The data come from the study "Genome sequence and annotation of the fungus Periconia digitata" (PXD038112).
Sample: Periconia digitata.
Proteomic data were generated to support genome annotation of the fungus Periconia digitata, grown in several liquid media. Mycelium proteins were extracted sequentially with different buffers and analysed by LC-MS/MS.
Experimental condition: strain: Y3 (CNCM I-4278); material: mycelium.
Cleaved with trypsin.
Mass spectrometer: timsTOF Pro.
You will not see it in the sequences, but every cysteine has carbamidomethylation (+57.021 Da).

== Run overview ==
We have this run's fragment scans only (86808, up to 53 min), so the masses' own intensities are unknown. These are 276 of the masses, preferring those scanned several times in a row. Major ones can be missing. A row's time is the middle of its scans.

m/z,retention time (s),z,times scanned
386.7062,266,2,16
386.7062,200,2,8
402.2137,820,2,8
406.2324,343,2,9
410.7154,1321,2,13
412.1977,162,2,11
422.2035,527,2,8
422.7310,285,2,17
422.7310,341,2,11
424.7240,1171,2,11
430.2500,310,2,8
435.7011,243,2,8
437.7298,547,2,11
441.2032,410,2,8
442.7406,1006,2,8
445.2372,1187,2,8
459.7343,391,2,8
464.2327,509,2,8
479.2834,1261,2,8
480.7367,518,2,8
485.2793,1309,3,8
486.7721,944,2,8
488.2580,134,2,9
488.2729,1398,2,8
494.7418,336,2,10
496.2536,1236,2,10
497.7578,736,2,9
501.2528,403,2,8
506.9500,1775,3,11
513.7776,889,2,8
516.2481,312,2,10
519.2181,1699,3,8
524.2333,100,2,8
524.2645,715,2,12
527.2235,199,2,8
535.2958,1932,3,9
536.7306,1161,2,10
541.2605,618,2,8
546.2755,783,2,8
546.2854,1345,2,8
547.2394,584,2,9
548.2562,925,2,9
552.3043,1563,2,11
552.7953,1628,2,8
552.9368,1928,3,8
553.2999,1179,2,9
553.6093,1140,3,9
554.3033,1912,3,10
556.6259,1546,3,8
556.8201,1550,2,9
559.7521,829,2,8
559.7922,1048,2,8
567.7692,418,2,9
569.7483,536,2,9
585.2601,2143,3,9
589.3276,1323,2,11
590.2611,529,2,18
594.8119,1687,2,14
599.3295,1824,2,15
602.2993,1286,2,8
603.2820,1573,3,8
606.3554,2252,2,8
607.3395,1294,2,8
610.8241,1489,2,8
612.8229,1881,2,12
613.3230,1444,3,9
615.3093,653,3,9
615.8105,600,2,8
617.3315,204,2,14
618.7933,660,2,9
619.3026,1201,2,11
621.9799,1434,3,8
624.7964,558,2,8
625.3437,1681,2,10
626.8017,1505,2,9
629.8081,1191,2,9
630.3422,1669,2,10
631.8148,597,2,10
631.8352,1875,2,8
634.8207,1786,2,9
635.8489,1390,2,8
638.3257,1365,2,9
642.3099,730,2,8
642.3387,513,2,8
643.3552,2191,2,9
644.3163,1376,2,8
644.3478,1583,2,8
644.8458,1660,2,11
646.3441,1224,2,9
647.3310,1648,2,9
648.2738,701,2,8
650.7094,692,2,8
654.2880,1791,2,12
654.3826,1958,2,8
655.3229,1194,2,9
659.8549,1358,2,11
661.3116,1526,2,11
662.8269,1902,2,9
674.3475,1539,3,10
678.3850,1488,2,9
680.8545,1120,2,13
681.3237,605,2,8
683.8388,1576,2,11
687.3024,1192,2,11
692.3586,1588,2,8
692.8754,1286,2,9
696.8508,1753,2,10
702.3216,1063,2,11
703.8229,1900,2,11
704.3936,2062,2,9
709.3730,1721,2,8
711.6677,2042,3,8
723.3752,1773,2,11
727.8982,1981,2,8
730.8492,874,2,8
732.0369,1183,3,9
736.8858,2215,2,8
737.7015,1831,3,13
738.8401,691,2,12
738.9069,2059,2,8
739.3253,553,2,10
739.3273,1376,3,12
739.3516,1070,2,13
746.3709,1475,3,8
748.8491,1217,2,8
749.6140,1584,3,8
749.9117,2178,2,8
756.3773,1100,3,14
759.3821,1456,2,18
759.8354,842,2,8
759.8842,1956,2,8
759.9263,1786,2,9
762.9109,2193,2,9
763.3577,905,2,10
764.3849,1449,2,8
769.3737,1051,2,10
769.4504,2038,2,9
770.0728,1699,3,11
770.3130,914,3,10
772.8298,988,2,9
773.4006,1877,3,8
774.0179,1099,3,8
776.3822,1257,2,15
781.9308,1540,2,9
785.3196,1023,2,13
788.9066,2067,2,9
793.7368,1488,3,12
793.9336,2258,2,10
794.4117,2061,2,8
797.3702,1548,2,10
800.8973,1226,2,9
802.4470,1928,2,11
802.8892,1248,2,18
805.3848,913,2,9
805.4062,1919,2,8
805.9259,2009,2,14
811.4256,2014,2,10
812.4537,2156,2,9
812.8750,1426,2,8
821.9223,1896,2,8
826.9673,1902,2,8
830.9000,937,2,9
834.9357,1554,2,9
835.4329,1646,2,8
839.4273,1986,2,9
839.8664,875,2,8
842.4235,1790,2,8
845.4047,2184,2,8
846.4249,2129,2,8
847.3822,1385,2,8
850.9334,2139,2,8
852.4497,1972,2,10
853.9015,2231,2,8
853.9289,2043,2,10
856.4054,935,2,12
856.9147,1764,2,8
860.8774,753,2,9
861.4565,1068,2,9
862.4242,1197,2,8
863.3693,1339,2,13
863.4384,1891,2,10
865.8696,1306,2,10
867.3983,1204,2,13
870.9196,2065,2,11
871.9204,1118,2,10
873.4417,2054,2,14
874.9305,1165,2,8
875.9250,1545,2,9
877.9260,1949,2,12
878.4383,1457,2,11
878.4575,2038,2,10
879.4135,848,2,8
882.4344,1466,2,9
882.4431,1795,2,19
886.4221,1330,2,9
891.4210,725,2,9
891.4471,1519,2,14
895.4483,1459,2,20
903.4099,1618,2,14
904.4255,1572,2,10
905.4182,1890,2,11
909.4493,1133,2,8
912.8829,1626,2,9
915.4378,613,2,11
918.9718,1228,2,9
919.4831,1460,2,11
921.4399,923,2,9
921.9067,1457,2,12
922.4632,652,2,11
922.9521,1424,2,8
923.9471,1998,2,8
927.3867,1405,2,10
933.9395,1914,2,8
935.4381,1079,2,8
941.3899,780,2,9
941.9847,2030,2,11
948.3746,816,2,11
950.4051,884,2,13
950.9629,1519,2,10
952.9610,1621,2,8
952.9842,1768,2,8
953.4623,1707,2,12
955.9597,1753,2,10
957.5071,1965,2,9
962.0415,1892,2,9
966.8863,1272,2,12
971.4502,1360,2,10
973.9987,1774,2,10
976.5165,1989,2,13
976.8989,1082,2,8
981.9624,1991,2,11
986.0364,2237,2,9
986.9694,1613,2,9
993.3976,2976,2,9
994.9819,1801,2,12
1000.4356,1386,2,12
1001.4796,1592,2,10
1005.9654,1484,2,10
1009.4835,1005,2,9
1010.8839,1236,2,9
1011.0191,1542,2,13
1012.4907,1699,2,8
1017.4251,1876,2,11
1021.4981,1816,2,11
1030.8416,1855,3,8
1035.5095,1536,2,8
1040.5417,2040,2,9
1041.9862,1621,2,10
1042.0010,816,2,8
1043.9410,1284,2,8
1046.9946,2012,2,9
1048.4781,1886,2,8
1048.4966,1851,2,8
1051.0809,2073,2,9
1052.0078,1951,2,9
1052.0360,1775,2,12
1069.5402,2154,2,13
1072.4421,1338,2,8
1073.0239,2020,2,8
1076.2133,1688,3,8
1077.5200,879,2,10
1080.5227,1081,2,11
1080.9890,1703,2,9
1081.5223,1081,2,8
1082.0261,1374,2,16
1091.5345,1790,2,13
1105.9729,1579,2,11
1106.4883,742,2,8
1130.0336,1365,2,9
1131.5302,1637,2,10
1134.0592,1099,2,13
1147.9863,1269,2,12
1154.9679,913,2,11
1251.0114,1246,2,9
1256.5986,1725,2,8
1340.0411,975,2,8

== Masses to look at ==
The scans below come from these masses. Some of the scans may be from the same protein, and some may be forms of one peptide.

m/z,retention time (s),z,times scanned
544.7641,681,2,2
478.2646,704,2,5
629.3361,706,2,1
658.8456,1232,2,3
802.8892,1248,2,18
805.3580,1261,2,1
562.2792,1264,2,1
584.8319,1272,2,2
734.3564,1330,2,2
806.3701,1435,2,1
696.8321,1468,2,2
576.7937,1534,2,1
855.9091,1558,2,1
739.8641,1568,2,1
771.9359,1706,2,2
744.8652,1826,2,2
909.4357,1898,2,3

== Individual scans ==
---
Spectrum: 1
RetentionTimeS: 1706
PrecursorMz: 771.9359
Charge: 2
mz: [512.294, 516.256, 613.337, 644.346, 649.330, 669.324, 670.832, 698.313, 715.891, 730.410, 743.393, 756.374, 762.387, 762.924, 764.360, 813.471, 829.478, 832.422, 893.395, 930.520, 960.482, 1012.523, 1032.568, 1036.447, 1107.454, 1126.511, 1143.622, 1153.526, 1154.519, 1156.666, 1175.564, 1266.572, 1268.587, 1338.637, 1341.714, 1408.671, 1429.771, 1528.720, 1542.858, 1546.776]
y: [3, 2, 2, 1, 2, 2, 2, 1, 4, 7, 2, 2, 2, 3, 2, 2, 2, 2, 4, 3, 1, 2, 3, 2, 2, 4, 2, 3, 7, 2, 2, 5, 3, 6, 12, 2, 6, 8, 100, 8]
Call: LPSTITTVSALPAGSK
ID confidence: 90%
Source protein: Porphobilinogen deaminase (PDIGIT_LOCUS14496, A0A9W4XUN7)
What each peak is: 730.410 = y8 | 813.471 = b8 | 829.478 = y9 | 930.520 = y10

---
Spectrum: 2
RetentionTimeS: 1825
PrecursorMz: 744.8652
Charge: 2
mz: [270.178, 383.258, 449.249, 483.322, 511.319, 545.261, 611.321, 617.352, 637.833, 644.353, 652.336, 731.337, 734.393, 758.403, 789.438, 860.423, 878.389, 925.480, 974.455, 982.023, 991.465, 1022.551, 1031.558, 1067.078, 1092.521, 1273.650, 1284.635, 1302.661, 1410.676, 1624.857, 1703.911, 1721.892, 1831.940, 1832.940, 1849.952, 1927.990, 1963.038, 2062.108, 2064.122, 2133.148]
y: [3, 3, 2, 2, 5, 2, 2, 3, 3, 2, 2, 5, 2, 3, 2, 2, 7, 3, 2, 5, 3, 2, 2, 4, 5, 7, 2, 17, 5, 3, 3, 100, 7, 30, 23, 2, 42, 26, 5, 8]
Call: GEPITLFGEGPSER
ID confidence: 90%
Source protein: Pre-mRNA processing factor 4 (PRP4)-like domain-containing protein (PDIGIT_LOCUS2319, A0A9W4XEV4)
What each peak is: 545.261 = y5 | 731.337 = y7 | 758.403 = b7 | 878.389 = y8 | 974.455 = y9-NH3 | 991.465 = y9 | 1092.521 = y10 | 1284.635 = y12-H2O | 1302.661 = y12
Probable co-eluting peptide: VAVLQPTLHPTSEELSIGNVK/3 at m/z 744.74, with 270.178 = b3 | 511.319 = b5 | 617.352 = y6 | 1273.650 = y12 | 1721.892 = y16 | 1849.952 = y17 | 1963.038 = y18 | 2062.108 = y19

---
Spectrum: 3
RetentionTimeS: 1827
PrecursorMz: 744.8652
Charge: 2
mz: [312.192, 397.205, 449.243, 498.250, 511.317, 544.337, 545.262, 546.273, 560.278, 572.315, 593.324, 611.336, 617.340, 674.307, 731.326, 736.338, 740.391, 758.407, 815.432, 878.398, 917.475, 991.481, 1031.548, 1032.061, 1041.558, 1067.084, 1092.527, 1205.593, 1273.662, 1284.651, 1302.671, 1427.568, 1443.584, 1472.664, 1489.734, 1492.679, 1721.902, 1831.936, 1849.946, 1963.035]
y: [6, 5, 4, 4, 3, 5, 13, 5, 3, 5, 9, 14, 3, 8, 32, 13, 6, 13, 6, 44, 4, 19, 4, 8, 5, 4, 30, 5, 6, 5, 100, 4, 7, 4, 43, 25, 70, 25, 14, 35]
The same precursor as scan 2 and at about the same time. Shared peaks include that scan's b7, y5, y7, y8, y9, y10 and y12.
Call: GEPITLFGEGPSER
ID confidence: 99%
Source protein: Pre-mRNA processing factor 4 (PRP4)-like domain-containing protein (PDIGIT_LOCUS2319, A0A9W4XEV4)
What each peak is: 312.192 = internal-PIT | 397.205 = b4 | 498.250 = b5 | 545.262 = y5 | 593.324 = b6-H2O | 611.336 = b6 | 674.307 = y6 | 731.326 = y7 | 740.391 = b7-H2O | 758.407 = b7 | 815.432 = b8 | 878.398 = y8 | 991.481 = y9 | 1092.527 = y10 | 1205.593 = y11 | 1284.651 = y12-H2O | 1302.671 = y12
Probable co-eluting peptide: VAVLQPTLHPTSEELSIGNVK/3 at m/z 744.74, with 1273.662 = y12 | 1721.902 = y16 | 1849.946 = y17 | 1963.035 = y18

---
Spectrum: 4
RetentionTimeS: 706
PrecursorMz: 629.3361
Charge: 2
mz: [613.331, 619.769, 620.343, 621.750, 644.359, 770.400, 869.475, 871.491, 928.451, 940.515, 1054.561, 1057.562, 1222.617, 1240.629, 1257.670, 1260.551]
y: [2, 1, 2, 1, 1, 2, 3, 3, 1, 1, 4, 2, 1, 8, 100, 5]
Call: LREEIEVANGK
ID confidence: 90%
Source protein: AAA+ ATPase domain-containing protein (PDIGIT_LOCUS8348, A0A9W4XKG8)
What each peak is: 620.343 = parent-H2O++ | 770.400 = b6 | 869.475 = b7 | 940.515 = b8 | 1054.561 = b9

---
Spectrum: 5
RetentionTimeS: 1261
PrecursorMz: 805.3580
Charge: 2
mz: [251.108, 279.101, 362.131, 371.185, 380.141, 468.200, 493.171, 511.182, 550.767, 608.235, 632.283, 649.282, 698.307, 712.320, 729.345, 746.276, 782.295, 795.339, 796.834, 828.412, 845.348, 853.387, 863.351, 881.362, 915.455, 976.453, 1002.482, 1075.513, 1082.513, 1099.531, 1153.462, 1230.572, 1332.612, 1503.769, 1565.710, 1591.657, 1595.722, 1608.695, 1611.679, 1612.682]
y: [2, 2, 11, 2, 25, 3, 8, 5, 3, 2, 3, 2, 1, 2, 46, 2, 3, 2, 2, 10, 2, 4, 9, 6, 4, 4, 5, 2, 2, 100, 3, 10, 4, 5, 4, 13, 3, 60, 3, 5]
Call: DYTMPSSVPGQGNEK
ID confidence: 99%
Source protein: Pre-mRNA processing factor 4 (PRP4)-like domain-containing protein (PDIGIT_LOCUS2319, A0A9W4XEV4)
What each peak is: 279.101 = b2 | 362.131 = b3-H2O | 380.141 = b3 | 493.171 = b4-H2O | 511.182 = b4 | 608.235 = b5 | 632.283 = y6 | 712.320 = y7-NH3 | 729.345 = y7 | 782.295 = b7 | 796.834 = parent-NH3++ | 828.412 = y8 | 863.351 = b8-H2O | 881.362 = b8 | 915.455 = y9 | 1002.482 = y10 | 1082.513 = y11-NH3 | 1099.531 = y11 | 1230.572 = y12

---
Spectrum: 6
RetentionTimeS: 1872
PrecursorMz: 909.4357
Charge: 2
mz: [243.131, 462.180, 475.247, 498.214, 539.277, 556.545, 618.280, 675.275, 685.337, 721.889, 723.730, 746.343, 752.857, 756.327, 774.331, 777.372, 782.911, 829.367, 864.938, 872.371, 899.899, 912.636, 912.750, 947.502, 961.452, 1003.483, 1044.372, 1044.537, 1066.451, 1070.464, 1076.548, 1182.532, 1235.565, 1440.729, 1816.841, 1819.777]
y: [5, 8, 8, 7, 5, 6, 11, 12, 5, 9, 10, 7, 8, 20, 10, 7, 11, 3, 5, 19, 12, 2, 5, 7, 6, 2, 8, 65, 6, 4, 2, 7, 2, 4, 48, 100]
Call: ALEGGCSVPIGVETSWR
ID confidence: 75%
Also possible: another sequence or form (25%)
Source protein: Porphobilinogen deaminase (PDIGIT_LOCUS14496, A0A9W4XUN7), if the peptide is right
What each peak is: 675.275 = b7 | 746.343 = a8 | 752.857 = y14++ | 756.327 = b8-H2O | 774.331 = b8 | 777.372 = y6 | 864.938 = y16-H2O++ | 947.502 = y8 | 1044.537 = y9

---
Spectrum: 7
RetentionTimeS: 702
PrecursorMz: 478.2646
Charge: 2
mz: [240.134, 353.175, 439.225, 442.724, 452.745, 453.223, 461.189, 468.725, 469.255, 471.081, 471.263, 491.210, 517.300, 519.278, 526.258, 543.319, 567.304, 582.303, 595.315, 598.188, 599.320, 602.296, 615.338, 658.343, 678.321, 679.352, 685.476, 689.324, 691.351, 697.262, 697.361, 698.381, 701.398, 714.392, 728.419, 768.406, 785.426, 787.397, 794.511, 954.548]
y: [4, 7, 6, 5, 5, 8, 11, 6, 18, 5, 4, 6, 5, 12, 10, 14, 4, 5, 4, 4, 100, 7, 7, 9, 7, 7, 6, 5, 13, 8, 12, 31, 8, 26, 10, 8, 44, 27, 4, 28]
Call: GLSVGAQPAR
ID confidence: 90%
Source protein: Porphobilinogen deaminase (PDIGIT_LOCUS14496, A0A9W4XUN7)
What each peak is: 240.134 = b3-H2O | 469.255 = parent-H2O++ | 471.263 = y4 | 582.303 = y6-NH3 | 595.315 = b7-H2O | 599.320 = y6 | 698.381 = y7 | 768.406 = y8-NH3 | 785.426 = y8

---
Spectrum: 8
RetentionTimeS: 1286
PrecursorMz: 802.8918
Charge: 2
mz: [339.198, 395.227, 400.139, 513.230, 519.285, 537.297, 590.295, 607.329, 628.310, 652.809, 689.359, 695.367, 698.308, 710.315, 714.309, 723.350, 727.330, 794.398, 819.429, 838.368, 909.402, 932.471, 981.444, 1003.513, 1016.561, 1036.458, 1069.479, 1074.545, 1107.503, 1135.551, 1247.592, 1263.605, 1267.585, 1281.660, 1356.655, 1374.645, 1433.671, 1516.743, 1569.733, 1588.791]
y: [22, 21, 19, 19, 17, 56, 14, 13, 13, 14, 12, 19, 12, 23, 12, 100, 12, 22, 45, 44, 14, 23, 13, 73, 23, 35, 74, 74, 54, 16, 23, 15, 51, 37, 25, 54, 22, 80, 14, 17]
Call: ESNSIAANTGGVTDLR
ID confidence: 60%
Also possible: another sequence or form (40%)
Source protein: Pre-mRNA processing factor 4 (PRP4)-like domain-containing protein (PDIGIT_LOCUS2319, A0A9W4XEV4), if the peptide is right
What each peak is: 400.139 = b4-H2O | 513.230 = b5-H2O | 794.398 = parent-NH3++ | 932.471 = y9 | 1003.513 = y10 | 1074.545 = y11

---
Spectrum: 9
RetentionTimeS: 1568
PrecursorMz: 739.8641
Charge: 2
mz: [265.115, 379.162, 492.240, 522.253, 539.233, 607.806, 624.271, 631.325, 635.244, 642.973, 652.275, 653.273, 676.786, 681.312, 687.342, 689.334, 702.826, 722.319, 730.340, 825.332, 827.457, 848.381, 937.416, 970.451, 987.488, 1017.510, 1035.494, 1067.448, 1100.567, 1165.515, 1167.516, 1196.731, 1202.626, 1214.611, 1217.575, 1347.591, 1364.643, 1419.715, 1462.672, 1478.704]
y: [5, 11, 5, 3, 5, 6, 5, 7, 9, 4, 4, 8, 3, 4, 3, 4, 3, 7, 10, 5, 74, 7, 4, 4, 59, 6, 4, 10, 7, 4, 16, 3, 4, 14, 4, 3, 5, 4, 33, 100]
Call: TYNICPVLAQGDK
ID confidence: 99%
Source protein: Porphobilinogen deaminase (PDIGIT_LOCUS14496, A0A9W4XUN7)
What each peak is: 265.115 = b2 | 379.162 = b3 | 492.240 = b4 | 607.806 = y11++ | 624.271 = a5 | 631.325 = y6 | 635.244 = b5-NH3 | 652.275 = b5 | 689.334 = y12++ | 827.457 = y8 | 848.381 = b7 | 970.451 = y9-NH3 | 987.488 = y9 | 1100.567 = y10 | 1214.611 = y11 | 1217.575 = b11

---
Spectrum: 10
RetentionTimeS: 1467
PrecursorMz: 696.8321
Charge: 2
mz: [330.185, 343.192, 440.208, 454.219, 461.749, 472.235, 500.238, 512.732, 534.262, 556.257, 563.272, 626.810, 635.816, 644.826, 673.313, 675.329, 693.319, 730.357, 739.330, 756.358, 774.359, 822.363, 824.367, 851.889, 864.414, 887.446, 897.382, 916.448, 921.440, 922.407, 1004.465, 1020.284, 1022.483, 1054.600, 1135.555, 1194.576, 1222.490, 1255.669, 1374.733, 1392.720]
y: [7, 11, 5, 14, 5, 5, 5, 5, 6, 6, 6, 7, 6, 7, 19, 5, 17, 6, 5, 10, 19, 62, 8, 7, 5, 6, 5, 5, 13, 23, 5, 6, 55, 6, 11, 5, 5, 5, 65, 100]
Call: EAGLTVEEAMASGK
ID confidence: 90%
Source protein: AAA+ ATPase domain-containing protein (PDIGIT_LOCUS8348, A0A9W4XKG8)
What each peak is: 454.219 = b5-H2O | 472.235 = b5 | 693.319 = y7 | 822.363 = y8 | 921.440 = y9 | 1004.465 = y10-H2O | 1022.483 = y10 | 1135.555 = y11

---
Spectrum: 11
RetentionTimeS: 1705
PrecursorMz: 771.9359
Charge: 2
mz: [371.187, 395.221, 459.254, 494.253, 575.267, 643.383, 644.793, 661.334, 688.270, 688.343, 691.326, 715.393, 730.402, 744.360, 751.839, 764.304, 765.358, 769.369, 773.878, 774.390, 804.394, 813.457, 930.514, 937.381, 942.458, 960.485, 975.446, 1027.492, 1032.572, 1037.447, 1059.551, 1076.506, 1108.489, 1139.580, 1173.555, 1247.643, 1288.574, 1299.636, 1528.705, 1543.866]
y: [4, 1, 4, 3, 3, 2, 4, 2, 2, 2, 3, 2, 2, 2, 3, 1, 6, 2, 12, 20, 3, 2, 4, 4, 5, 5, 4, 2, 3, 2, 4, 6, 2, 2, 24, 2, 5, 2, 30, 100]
The same precursor as scan 1 and at about the same time. Recurring here: that scan's b8, y8 and y10.
Call: LPSTITTVSALPAGSK
ID confidence: 90%
Source protein: Porphobilinogen deaminase (PDIGIT_LOCUS14496, A0A9W4XUN7)
What each peak is: 459.254 = y5 | 643.383 = y7 | 715.393 = y15++ | 730.402 = y8 | 813.457 = b8 | 930.514 = y10

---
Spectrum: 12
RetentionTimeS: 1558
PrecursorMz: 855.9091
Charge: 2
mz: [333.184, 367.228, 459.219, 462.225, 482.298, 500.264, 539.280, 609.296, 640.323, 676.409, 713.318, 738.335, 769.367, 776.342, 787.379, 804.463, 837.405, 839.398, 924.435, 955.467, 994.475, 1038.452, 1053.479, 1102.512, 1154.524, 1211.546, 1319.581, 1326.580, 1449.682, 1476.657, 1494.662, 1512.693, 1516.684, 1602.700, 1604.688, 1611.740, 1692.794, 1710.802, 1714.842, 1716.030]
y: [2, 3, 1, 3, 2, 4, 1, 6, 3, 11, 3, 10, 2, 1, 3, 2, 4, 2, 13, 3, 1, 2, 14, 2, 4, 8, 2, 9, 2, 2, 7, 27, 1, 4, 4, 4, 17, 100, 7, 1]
Call: VVSVDGTESVEFESAR
ID confidence: 99%
Source protein: Porphobilinogen deaminase (PDIGIT_LOCUS14496, A0A9W4XUN7)
What each peak is: 333.184 = y3 | 367.228 = b4-H2O | 462.225 = y4 | 500.264 = b5 | 539.280 = b6-H2O | 609.296 = y5 | 640.323 = b7-H2O | 713.318 = y13++ | 738.335 = y6 | 769.367 = b8-H2O | 787.379 = b8 | 837.405 = y7 | 924.435 = y8 | 955.467 = b10-H2O | 1053.479 = y9 | 1102.512 = b11 | 1154.524 = y10 | 1211.546 = y11 | 1326.580 = y12 | 1494.662 = y14-H2O | 1611.740 = y15 | 1710.802 = parent

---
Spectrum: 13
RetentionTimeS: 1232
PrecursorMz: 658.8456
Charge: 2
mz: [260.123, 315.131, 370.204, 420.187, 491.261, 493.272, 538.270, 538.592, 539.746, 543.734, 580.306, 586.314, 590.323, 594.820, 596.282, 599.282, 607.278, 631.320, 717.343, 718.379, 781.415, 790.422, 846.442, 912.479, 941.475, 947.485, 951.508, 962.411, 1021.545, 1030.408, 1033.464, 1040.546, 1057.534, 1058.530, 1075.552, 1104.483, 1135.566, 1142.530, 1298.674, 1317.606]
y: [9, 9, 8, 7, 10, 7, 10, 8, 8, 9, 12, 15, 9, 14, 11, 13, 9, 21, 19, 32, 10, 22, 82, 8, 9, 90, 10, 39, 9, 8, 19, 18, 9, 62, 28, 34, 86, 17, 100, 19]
Call: AGLQTGAQVAAAMK
ID confidence: 99%
Source protein: Pre-mRNA-splicing factor cwc26 (PDIGIT_LOCUS13806, A0A9W4UTU6)
What each peak is: 370.204 = b4 | 491.261 = y5 | 538.270 = y11++ | 586.314 = y12-NH3++ | 590.323 = y6 | 594.820 = y12++ | 718.379 = y7 | 846.442 = y9 | 947.485 = y10 | 1021.545 = b12-H2O | 1057.534 = y11-H2O | 1058.530 = y11-NH3 | 1075.552 = y11

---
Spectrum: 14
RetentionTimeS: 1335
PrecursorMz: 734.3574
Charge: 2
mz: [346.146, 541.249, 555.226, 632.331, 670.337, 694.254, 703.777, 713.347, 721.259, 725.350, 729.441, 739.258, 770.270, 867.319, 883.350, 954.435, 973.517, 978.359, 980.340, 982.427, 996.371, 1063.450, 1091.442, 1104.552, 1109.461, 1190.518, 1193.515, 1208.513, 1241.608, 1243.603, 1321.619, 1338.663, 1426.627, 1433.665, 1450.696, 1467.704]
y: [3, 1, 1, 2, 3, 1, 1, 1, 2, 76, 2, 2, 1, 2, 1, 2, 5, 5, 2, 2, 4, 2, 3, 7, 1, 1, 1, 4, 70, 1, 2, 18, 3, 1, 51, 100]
Call: EPHMDEQELVLK
ID confidence: 99%
Source protein: Porphobilinogen deaminase (PDIGIT_LOCUS14496, A0A9W4XUN7)
What each peak is: 346.146 = b3-H2O | 555.226 = b9++ | 721.259 = b6-H2O | 725.350 = parent-H2O++ | 729.441 = y6 | 739.258 = b6 | 867.319 = b7 | 973.517 = y8 | 978.359 = b8-H2O | 996.371 = b8 | 1091.442 = b9-H2O | 1104.552 = y9 | 1109.461 = b9 | 1190.518 = b10-H2O | 1208.513 = b10 | 1241.608 = y10 | 1321.619 = b11 | 1338.663 = y11 | 1467.704 = parent

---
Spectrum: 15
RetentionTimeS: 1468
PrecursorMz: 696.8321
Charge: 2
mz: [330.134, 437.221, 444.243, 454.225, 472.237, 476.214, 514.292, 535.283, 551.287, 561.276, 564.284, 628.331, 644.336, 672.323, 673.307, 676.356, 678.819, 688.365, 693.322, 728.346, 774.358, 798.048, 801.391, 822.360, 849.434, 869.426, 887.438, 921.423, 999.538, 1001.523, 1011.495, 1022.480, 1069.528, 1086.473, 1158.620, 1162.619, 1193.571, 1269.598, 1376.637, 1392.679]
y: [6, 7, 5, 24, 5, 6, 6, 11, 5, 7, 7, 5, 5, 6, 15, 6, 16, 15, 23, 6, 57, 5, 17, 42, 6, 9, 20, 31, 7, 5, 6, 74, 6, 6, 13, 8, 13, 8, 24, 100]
Same precursor as scan 10 and at about the same time. The peaks in common include that scan's b5, y7, y8, y9 and y10.
Call: EAGLTVEEAMASGK
ID confidence: 90%
Source protein: AAA+ ATPase domain-containing protein (PDIGIT_LOCUS8348, A0A9W4XKG8)
What each peak is: 444.243 = a5 | 454.225 = b5-H2O | 472.237 = b5 | 476.214 = y5-NH3 | 564.284 = y6 | 693.322 = y7 | 822.360 = y8 | 921.423 = y9 | 1022.480 = y10

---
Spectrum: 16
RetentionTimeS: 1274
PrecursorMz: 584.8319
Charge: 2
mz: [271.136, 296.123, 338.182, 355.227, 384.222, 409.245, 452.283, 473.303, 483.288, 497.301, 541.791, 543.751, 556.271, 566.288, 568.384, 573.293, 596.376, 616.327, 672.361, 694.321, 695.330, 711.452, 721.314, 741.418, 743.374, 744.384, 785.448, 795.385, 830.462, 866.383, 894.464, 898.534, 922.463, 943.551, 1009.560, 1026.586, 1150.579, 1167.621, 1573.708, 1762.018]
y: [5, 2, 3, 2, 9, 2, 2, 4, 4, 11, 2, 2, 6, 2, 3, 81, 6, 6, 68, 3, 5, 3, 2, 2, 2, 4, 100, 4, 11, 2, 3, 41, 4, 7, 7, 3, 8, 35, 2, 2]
Call: AAQILVPTAER
ID confidence: 99%
Source protein: Pre-mRNA processing factor 4 (PRP4)-like domain-containing protein (PDIGIT_LOCUS2319, A0A9W4XEV4)
What each peak is: 271.136 = b3 | 384.222 = b4 | 497.301 = b5 | 556.271 = y5-NH3 | 573.293 = y5 | 596.376 = b6 | 672.361 = y6 | 785.448 = y7 | 898.534 = y8 | 1009.560 = y9-NH3 | 1026.586 = y9

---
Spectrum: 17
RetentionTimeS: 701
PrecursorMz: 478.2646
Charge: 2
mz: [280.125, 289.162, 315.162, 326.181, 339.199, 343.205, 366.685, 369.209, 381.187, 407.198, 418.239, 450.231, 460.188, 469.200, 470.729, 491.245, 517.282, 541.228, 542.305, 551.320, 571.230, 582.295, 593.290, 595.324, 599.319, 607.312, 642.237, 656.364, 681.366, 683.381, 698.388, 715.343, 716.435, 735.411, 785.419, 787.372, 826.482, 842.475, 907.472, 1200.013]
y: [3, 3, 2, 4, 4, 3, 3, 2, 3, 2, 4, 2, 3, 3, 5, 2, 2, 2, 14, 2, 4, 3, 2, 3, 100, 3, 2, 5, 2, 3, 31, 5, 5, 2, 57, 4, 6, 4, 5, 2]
Same precursor as scan 7 and at about the same time. Recurring here: scan 7's y6, y7 and y8.
Call: GLSVGAQPAR
ID confidence: 99%
Source protein: Porphobilinogen deaminase (PDIGIT_LOCUS14496, A0A9W4XUN7)
What each peak is: 315.162 = internal-SVGA | 326.181 = y3-NH3 | 339.199 = b4-H2O | 343.205 = y3 | 542.305 = y5 | 582.295 = y6-NH3 | 599.319 = y6 | 681.366 = y7-NH3 | 698.388 = y7 | 785.419 = y8

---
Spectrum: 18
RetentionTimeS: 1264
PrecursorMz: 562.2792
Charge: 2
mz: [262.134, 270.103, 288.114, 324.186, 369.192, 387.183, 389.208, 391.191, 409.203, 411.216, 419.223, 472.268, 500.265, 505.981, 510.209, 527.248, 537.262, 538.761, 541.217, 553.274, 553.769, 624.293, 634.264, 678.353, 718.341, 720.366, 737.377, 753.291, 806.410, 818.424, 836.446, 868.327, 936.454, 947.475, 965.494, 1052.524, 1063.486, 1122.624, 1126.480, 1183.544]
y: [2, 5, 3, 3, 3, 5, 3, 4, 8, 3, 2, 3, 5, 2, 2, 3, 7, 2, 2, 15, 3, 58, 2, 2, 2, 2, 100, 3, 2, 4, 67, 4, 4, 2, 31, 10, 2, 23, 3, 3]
Call: ASEVLSQFDK
ID confidence: 99%
Source protein: Pre-mRNA processing factor 4 (PRP4)-like domain-containing protein (PDIGIT_LOCUS2319, A0A9W4XEV4)
What each peak is: 262.134 = y2 | 270.103 = b3-H2O | 288.114 = b3 | 369.192 = y6++ | 387.183 = b4 | 391.191 = y3-H2O | 409.203 = y3 | 500.265 = b5 | 537.262 = y4 | 553.274 = parent-H2O++ | 553.769 = parent-NH3++ | 624.293 = y5 | 737.377 = y6 | 818.424 = y7-H2O | 836.446 = y7 | 947.475 = y8-H2O | 965.494 = y8 | 1052.524 = y9

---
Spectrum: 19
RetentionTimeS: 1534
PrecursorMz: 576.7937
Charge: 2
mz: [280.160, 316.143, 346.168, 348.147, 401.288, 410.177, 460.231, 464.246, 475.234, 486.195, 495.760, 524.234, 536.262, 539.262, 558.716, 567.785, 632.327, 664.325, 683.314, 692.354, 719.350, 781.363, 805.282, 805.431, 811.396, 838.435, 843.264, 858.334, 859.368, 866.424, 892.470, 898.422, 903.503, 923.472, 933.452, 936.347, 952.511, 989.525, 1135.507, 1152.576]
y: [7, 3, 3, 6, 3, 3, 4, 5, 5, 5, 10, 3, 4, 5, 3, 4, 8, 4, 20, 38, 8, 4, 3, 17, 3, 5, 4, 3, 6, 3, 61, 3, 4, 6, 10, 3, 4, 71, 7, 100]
Call: YPSIDLTSTR
ID confidence: 99%
Source protein: AAA+ ATPase domain-containing protein (PDIGIT_LOCUS8348, A0A9W4XKG8)
What each peak is: 280.160 = y5-H2O++ | 346.168 = y3-NH3 | 464.246 = y4 | 567.785 = parent-H2O++ | 692.354 = y6 | 805.431 = y7 | 892.470 = y8 | 989.525 = y9

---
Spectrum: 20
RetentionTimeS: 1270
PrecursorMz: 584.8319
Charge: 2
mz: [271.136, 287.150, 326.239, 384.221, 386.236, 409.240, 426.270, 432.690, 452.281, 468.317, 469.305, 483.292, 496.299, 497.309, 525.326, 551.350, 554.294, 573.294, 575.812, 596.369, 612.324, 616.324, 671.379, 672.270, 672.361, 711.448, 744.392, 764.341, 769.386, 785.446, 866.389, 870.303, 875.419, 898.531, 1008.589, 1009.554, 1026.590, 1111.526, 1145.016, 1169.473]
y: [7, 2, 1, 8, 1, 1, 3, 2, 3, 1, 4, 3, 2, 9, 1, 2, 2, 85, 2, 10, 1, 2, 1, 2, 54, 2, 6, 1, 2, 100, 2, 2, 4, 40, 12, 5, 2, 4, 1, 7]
The same precursor as scan 16 and at about the same time. Recurring here: that scan's b4, b5, b6, y5, y6, y7, y8 and y9.
Call: AAQILVPTAER
ID confidence: 99%
Source protein: Pre-mRNA processing factor 4 (PRP4)-like domain-containing protein (PDIGIT_LOCUS2319, A0A9W4XEV4)
What each peak is: 271.136 = b3 | 287.150 = y5++ | 326.239 = internal-ILV | 384.221 = b4 | 426.270 = internal-AQIL | 497.309 = b5 | 573.294 = y5 | 596.369 = b6 | 672.361 = y6 | 785.446 = y7 | 898.531 = y8 | 1008.589 = y9-H2O | 1009.554 = y9-NH3 | 1026.590 = y9

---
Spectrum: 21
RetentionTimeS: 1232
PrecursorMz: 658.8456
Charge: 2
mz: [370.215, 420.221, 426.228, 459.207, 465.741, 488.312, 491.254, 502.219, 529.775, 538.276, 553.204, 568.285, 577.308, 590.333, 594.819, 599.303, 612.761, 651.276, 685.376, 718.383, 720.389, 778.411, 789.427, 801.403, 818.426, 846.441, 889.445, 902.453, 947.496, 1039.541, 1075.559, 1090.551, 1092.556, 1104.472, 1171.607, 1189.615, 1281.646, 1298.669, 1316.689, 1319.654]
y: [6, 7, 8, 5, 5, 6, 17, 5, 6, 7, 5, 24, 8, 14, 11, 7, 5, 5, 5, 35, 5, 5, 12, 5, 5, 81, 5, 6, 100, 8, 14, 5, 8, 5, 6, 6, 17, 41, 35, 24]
The same precursor as scan 13 and at about the same time. The peaks in common include scan 13's y5, y6, y7, y9, y10, y11, y11++ and y12++.
Call: AGLQTGAQVAAAMK
ID confidence: 99%
Source protein: Pre-mRNA-splicing factor cwc26 (PDIGIT_LOCUS13806, A0A9W4UTU6)
What each peak is: 370.215 = b4 | 420.221 = y4 | 465.741 = y10-NH3++ | 491.254 = y5 | 529.775 = y11-NH3++ | 538.276 = y11++ | 590.333 = y6 | 594.819 = y12++ | 599.303 = b7 | 718.383 = y7 | 789.427 = y8 | 846.441 = y9 | 947.496 = y10 | 1039.541 = b12 | 1075.559 = y11 | 1171.607 = y12-NH3 | 1316.689 = parent

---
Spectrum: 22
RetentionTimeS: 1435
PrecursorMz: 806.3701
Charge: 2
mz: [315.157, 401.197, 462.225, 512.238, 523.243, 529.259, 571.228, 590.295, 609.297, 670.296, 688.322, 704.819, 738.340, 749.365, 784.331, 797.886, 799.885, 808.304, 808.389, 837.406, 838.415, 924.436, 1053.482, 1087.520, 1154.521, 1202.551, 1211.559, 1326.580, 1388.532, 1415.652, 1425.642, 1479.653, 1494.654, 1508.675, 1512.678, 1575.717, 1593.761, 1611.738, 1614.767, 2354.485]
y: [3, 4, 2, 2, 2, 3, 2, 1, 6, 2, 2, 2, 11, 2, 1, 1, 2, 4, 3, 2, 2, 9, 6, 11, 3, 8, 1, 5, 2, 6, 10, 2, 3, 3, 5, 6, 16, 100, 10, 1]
Against scan 12, the neutral mass is about 99.08 Da lighter. Recurring here: scan 12's y5, y6, y7, y8, y9, y10, y11 and y12. Moved by the same mass: scan 12's b5 to 401.197 (b4 here), y15 to 1512.678 (y14 here).
Call: VSVDGTESVEFESAR
ID confidence: 99%
Source protein: Porphobilinogen deaminase (PDIGIT_LOCUS14496, A0A9W4XUN7)
What each peak is: 401.197 = b4 | 462.225 = y4 | 609.297 = y5 | 670.296 = b7-H2O | 688.322 = b7 | 704.819 = y13-NH3++ | 738.340 = y6 | 837.406 = y7 | 924.436 = y8 | 1053.482 = y9 | 1154.521 = y10 | 1211.559 = y11 | 1326.580 = y12 | 1425.642 = y13 | 1494.654 = y14-H2O | 1512.678 = y14 | 1611.738 = parent

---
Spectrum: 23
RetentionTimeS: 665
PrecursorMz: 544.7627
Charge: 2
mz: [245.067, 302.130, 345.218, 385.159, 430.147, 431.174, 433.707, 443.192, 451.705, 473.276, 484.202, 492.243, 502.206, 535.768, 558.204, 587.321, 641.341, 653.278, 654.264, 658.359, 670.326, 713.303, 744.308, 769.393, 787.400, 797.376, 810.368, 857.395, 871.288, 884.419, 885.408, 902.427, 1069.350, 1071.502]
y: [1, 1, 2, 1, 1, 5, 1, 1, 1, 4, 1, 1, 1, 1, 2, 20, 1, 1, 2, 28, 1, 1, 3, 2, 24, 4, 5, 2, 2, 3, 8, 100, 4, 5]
Call: SVDEANQLGR
ID confidence: 99%
Source protein: Porphobilinogen deaminase (PDIGIT_LOCUS14496, A0A9W4XUN7)
What each peak is: 302.130 = b3 | 345.218 = y3 | 431.174 = b4 | 473.276 = y4 | 484.202 = b5-H2O | 492.243 = y9-H2O++ | 502.206 = b5 | 535.768 = parent-H2O++ | 587.321 = y5 | 641.341 = y6-NH3 | 658.359 = y6 | 744.308 = b7 | 769.393 = y7-H2O | 787.400 = y7 | 857.395 = b8 | 884.419 = y8-H2O | 885.408 = y8-NH3 | 902.427 = y8

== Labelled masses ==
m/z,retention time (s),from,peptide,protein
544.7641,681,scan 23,SVDEANQLGR,Porphobilinogen deaminase (A0A9W4XUN7)
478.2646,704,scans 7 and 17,GLSVGAQPAR,Porphobilinogen deaminase (A0A9W4XUN7)
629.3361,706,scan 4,LREEIEVANGK,AAA+ ATPase domain-containing protein (A0A9W4XKG8)
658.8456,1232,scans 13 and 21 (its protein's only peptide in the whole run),AGLQTGAQVAAAMK,Pre-mRNA-splicing factor cwc26 (A0A9W4UTU6) (rests on one peptide)
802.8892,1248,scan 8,ESNSIAANTGGVTDLR (uncertain),"Pre-mRNA processing factor 4 (PRP4)-like domain-containing protein (A0A9W4XEV4), if the peptide is right"
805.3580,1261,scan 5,DYTMPSSVPGQGNEK,Pre-mRNA processing factor 4 (PRP4)-like domain-containing protein (A0A9W4XEV4)
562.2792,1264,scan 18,ASEVLSQFDK,Pre-mRNA processing factor 4 (PRP4)-like domain-containing protein (A0A9W4XEV4)
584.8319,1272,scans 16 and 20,AAQILVPTAER,Pre-mRNA processing factor 4 (PRP4)-like domain-containing protein (A0A9W4XEV4)
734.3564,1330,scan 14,EPHMDEQELVLK,Porphobilinogen deaminase (A0A9W4XUN7)
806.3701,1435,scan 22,VSVDGTESVEFESAR,Porphobilinogen deaminase (A0A9W4XUN7)
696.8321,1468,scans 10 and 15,EAGLTVEEAMASGK,AAA+ ATPase domain-containing protein (A0A9W4XKG8)
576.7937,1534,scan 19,YPSIDLTSTR,AAA+ ATPase domain-containing protein (A0A9W4XKG8)
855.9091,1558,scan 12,VVSVDGTESVEFESAR,Porphobilinogen deaminase (A0A9W4XUN7)
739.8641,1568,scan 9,TYNICPVLAQGDK,Porphobilinogen deaminase (A0A9W4XUN7)
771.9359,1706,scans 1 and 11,LPSTITTVSALPAGSK,Porphobilinogen deaminase (A0A9W4XUN7)
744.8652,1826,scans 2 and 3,GEPITLFGEGPSER,Pre-mRNA processing factor 4 (PRP4)-like domain-containing protein (A0A9W4XEV4)
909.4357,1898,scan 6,ALEGGCSVPIGVETSWR (uncertain),"Porphobilinogen deaminase (A0A9W4XUN7), if the peptide is right"

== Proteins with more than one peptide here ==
- Scans 1, 7, 9, 11, 12, 14, 17, 22 and 23: 7 peptides of Porphobilinogen deaminase (PDIGIT_LOCUS14496, A0A9W4XUN7). These scans cover residues 69-81, 152-167, 306-315, 328-339, 342-357 and 361-370 of its 411 residues. Scan 6 may belong here too.
- Scans 2, 3, 5, 16, 18 and 20: 4 peptides of Pre-mRNA processing factor 4 (PRP4)-like domain-containing protein (PDIGIT_LOCUS2319, A0A9W4XEV4). These scans cover residues 33-57, 61-71 and 81-94 of its 517 residues. Scan 8 may belong here too.
- Scans 4, 10, 15 and 19: 3 peptides of AAA+ ATPase domain-containing protein (PDIGIT_LOCUS8348, A0A9W4XKG8). These scans cover residues 250-260, 840-849 and 921-934 of its 1035 residues.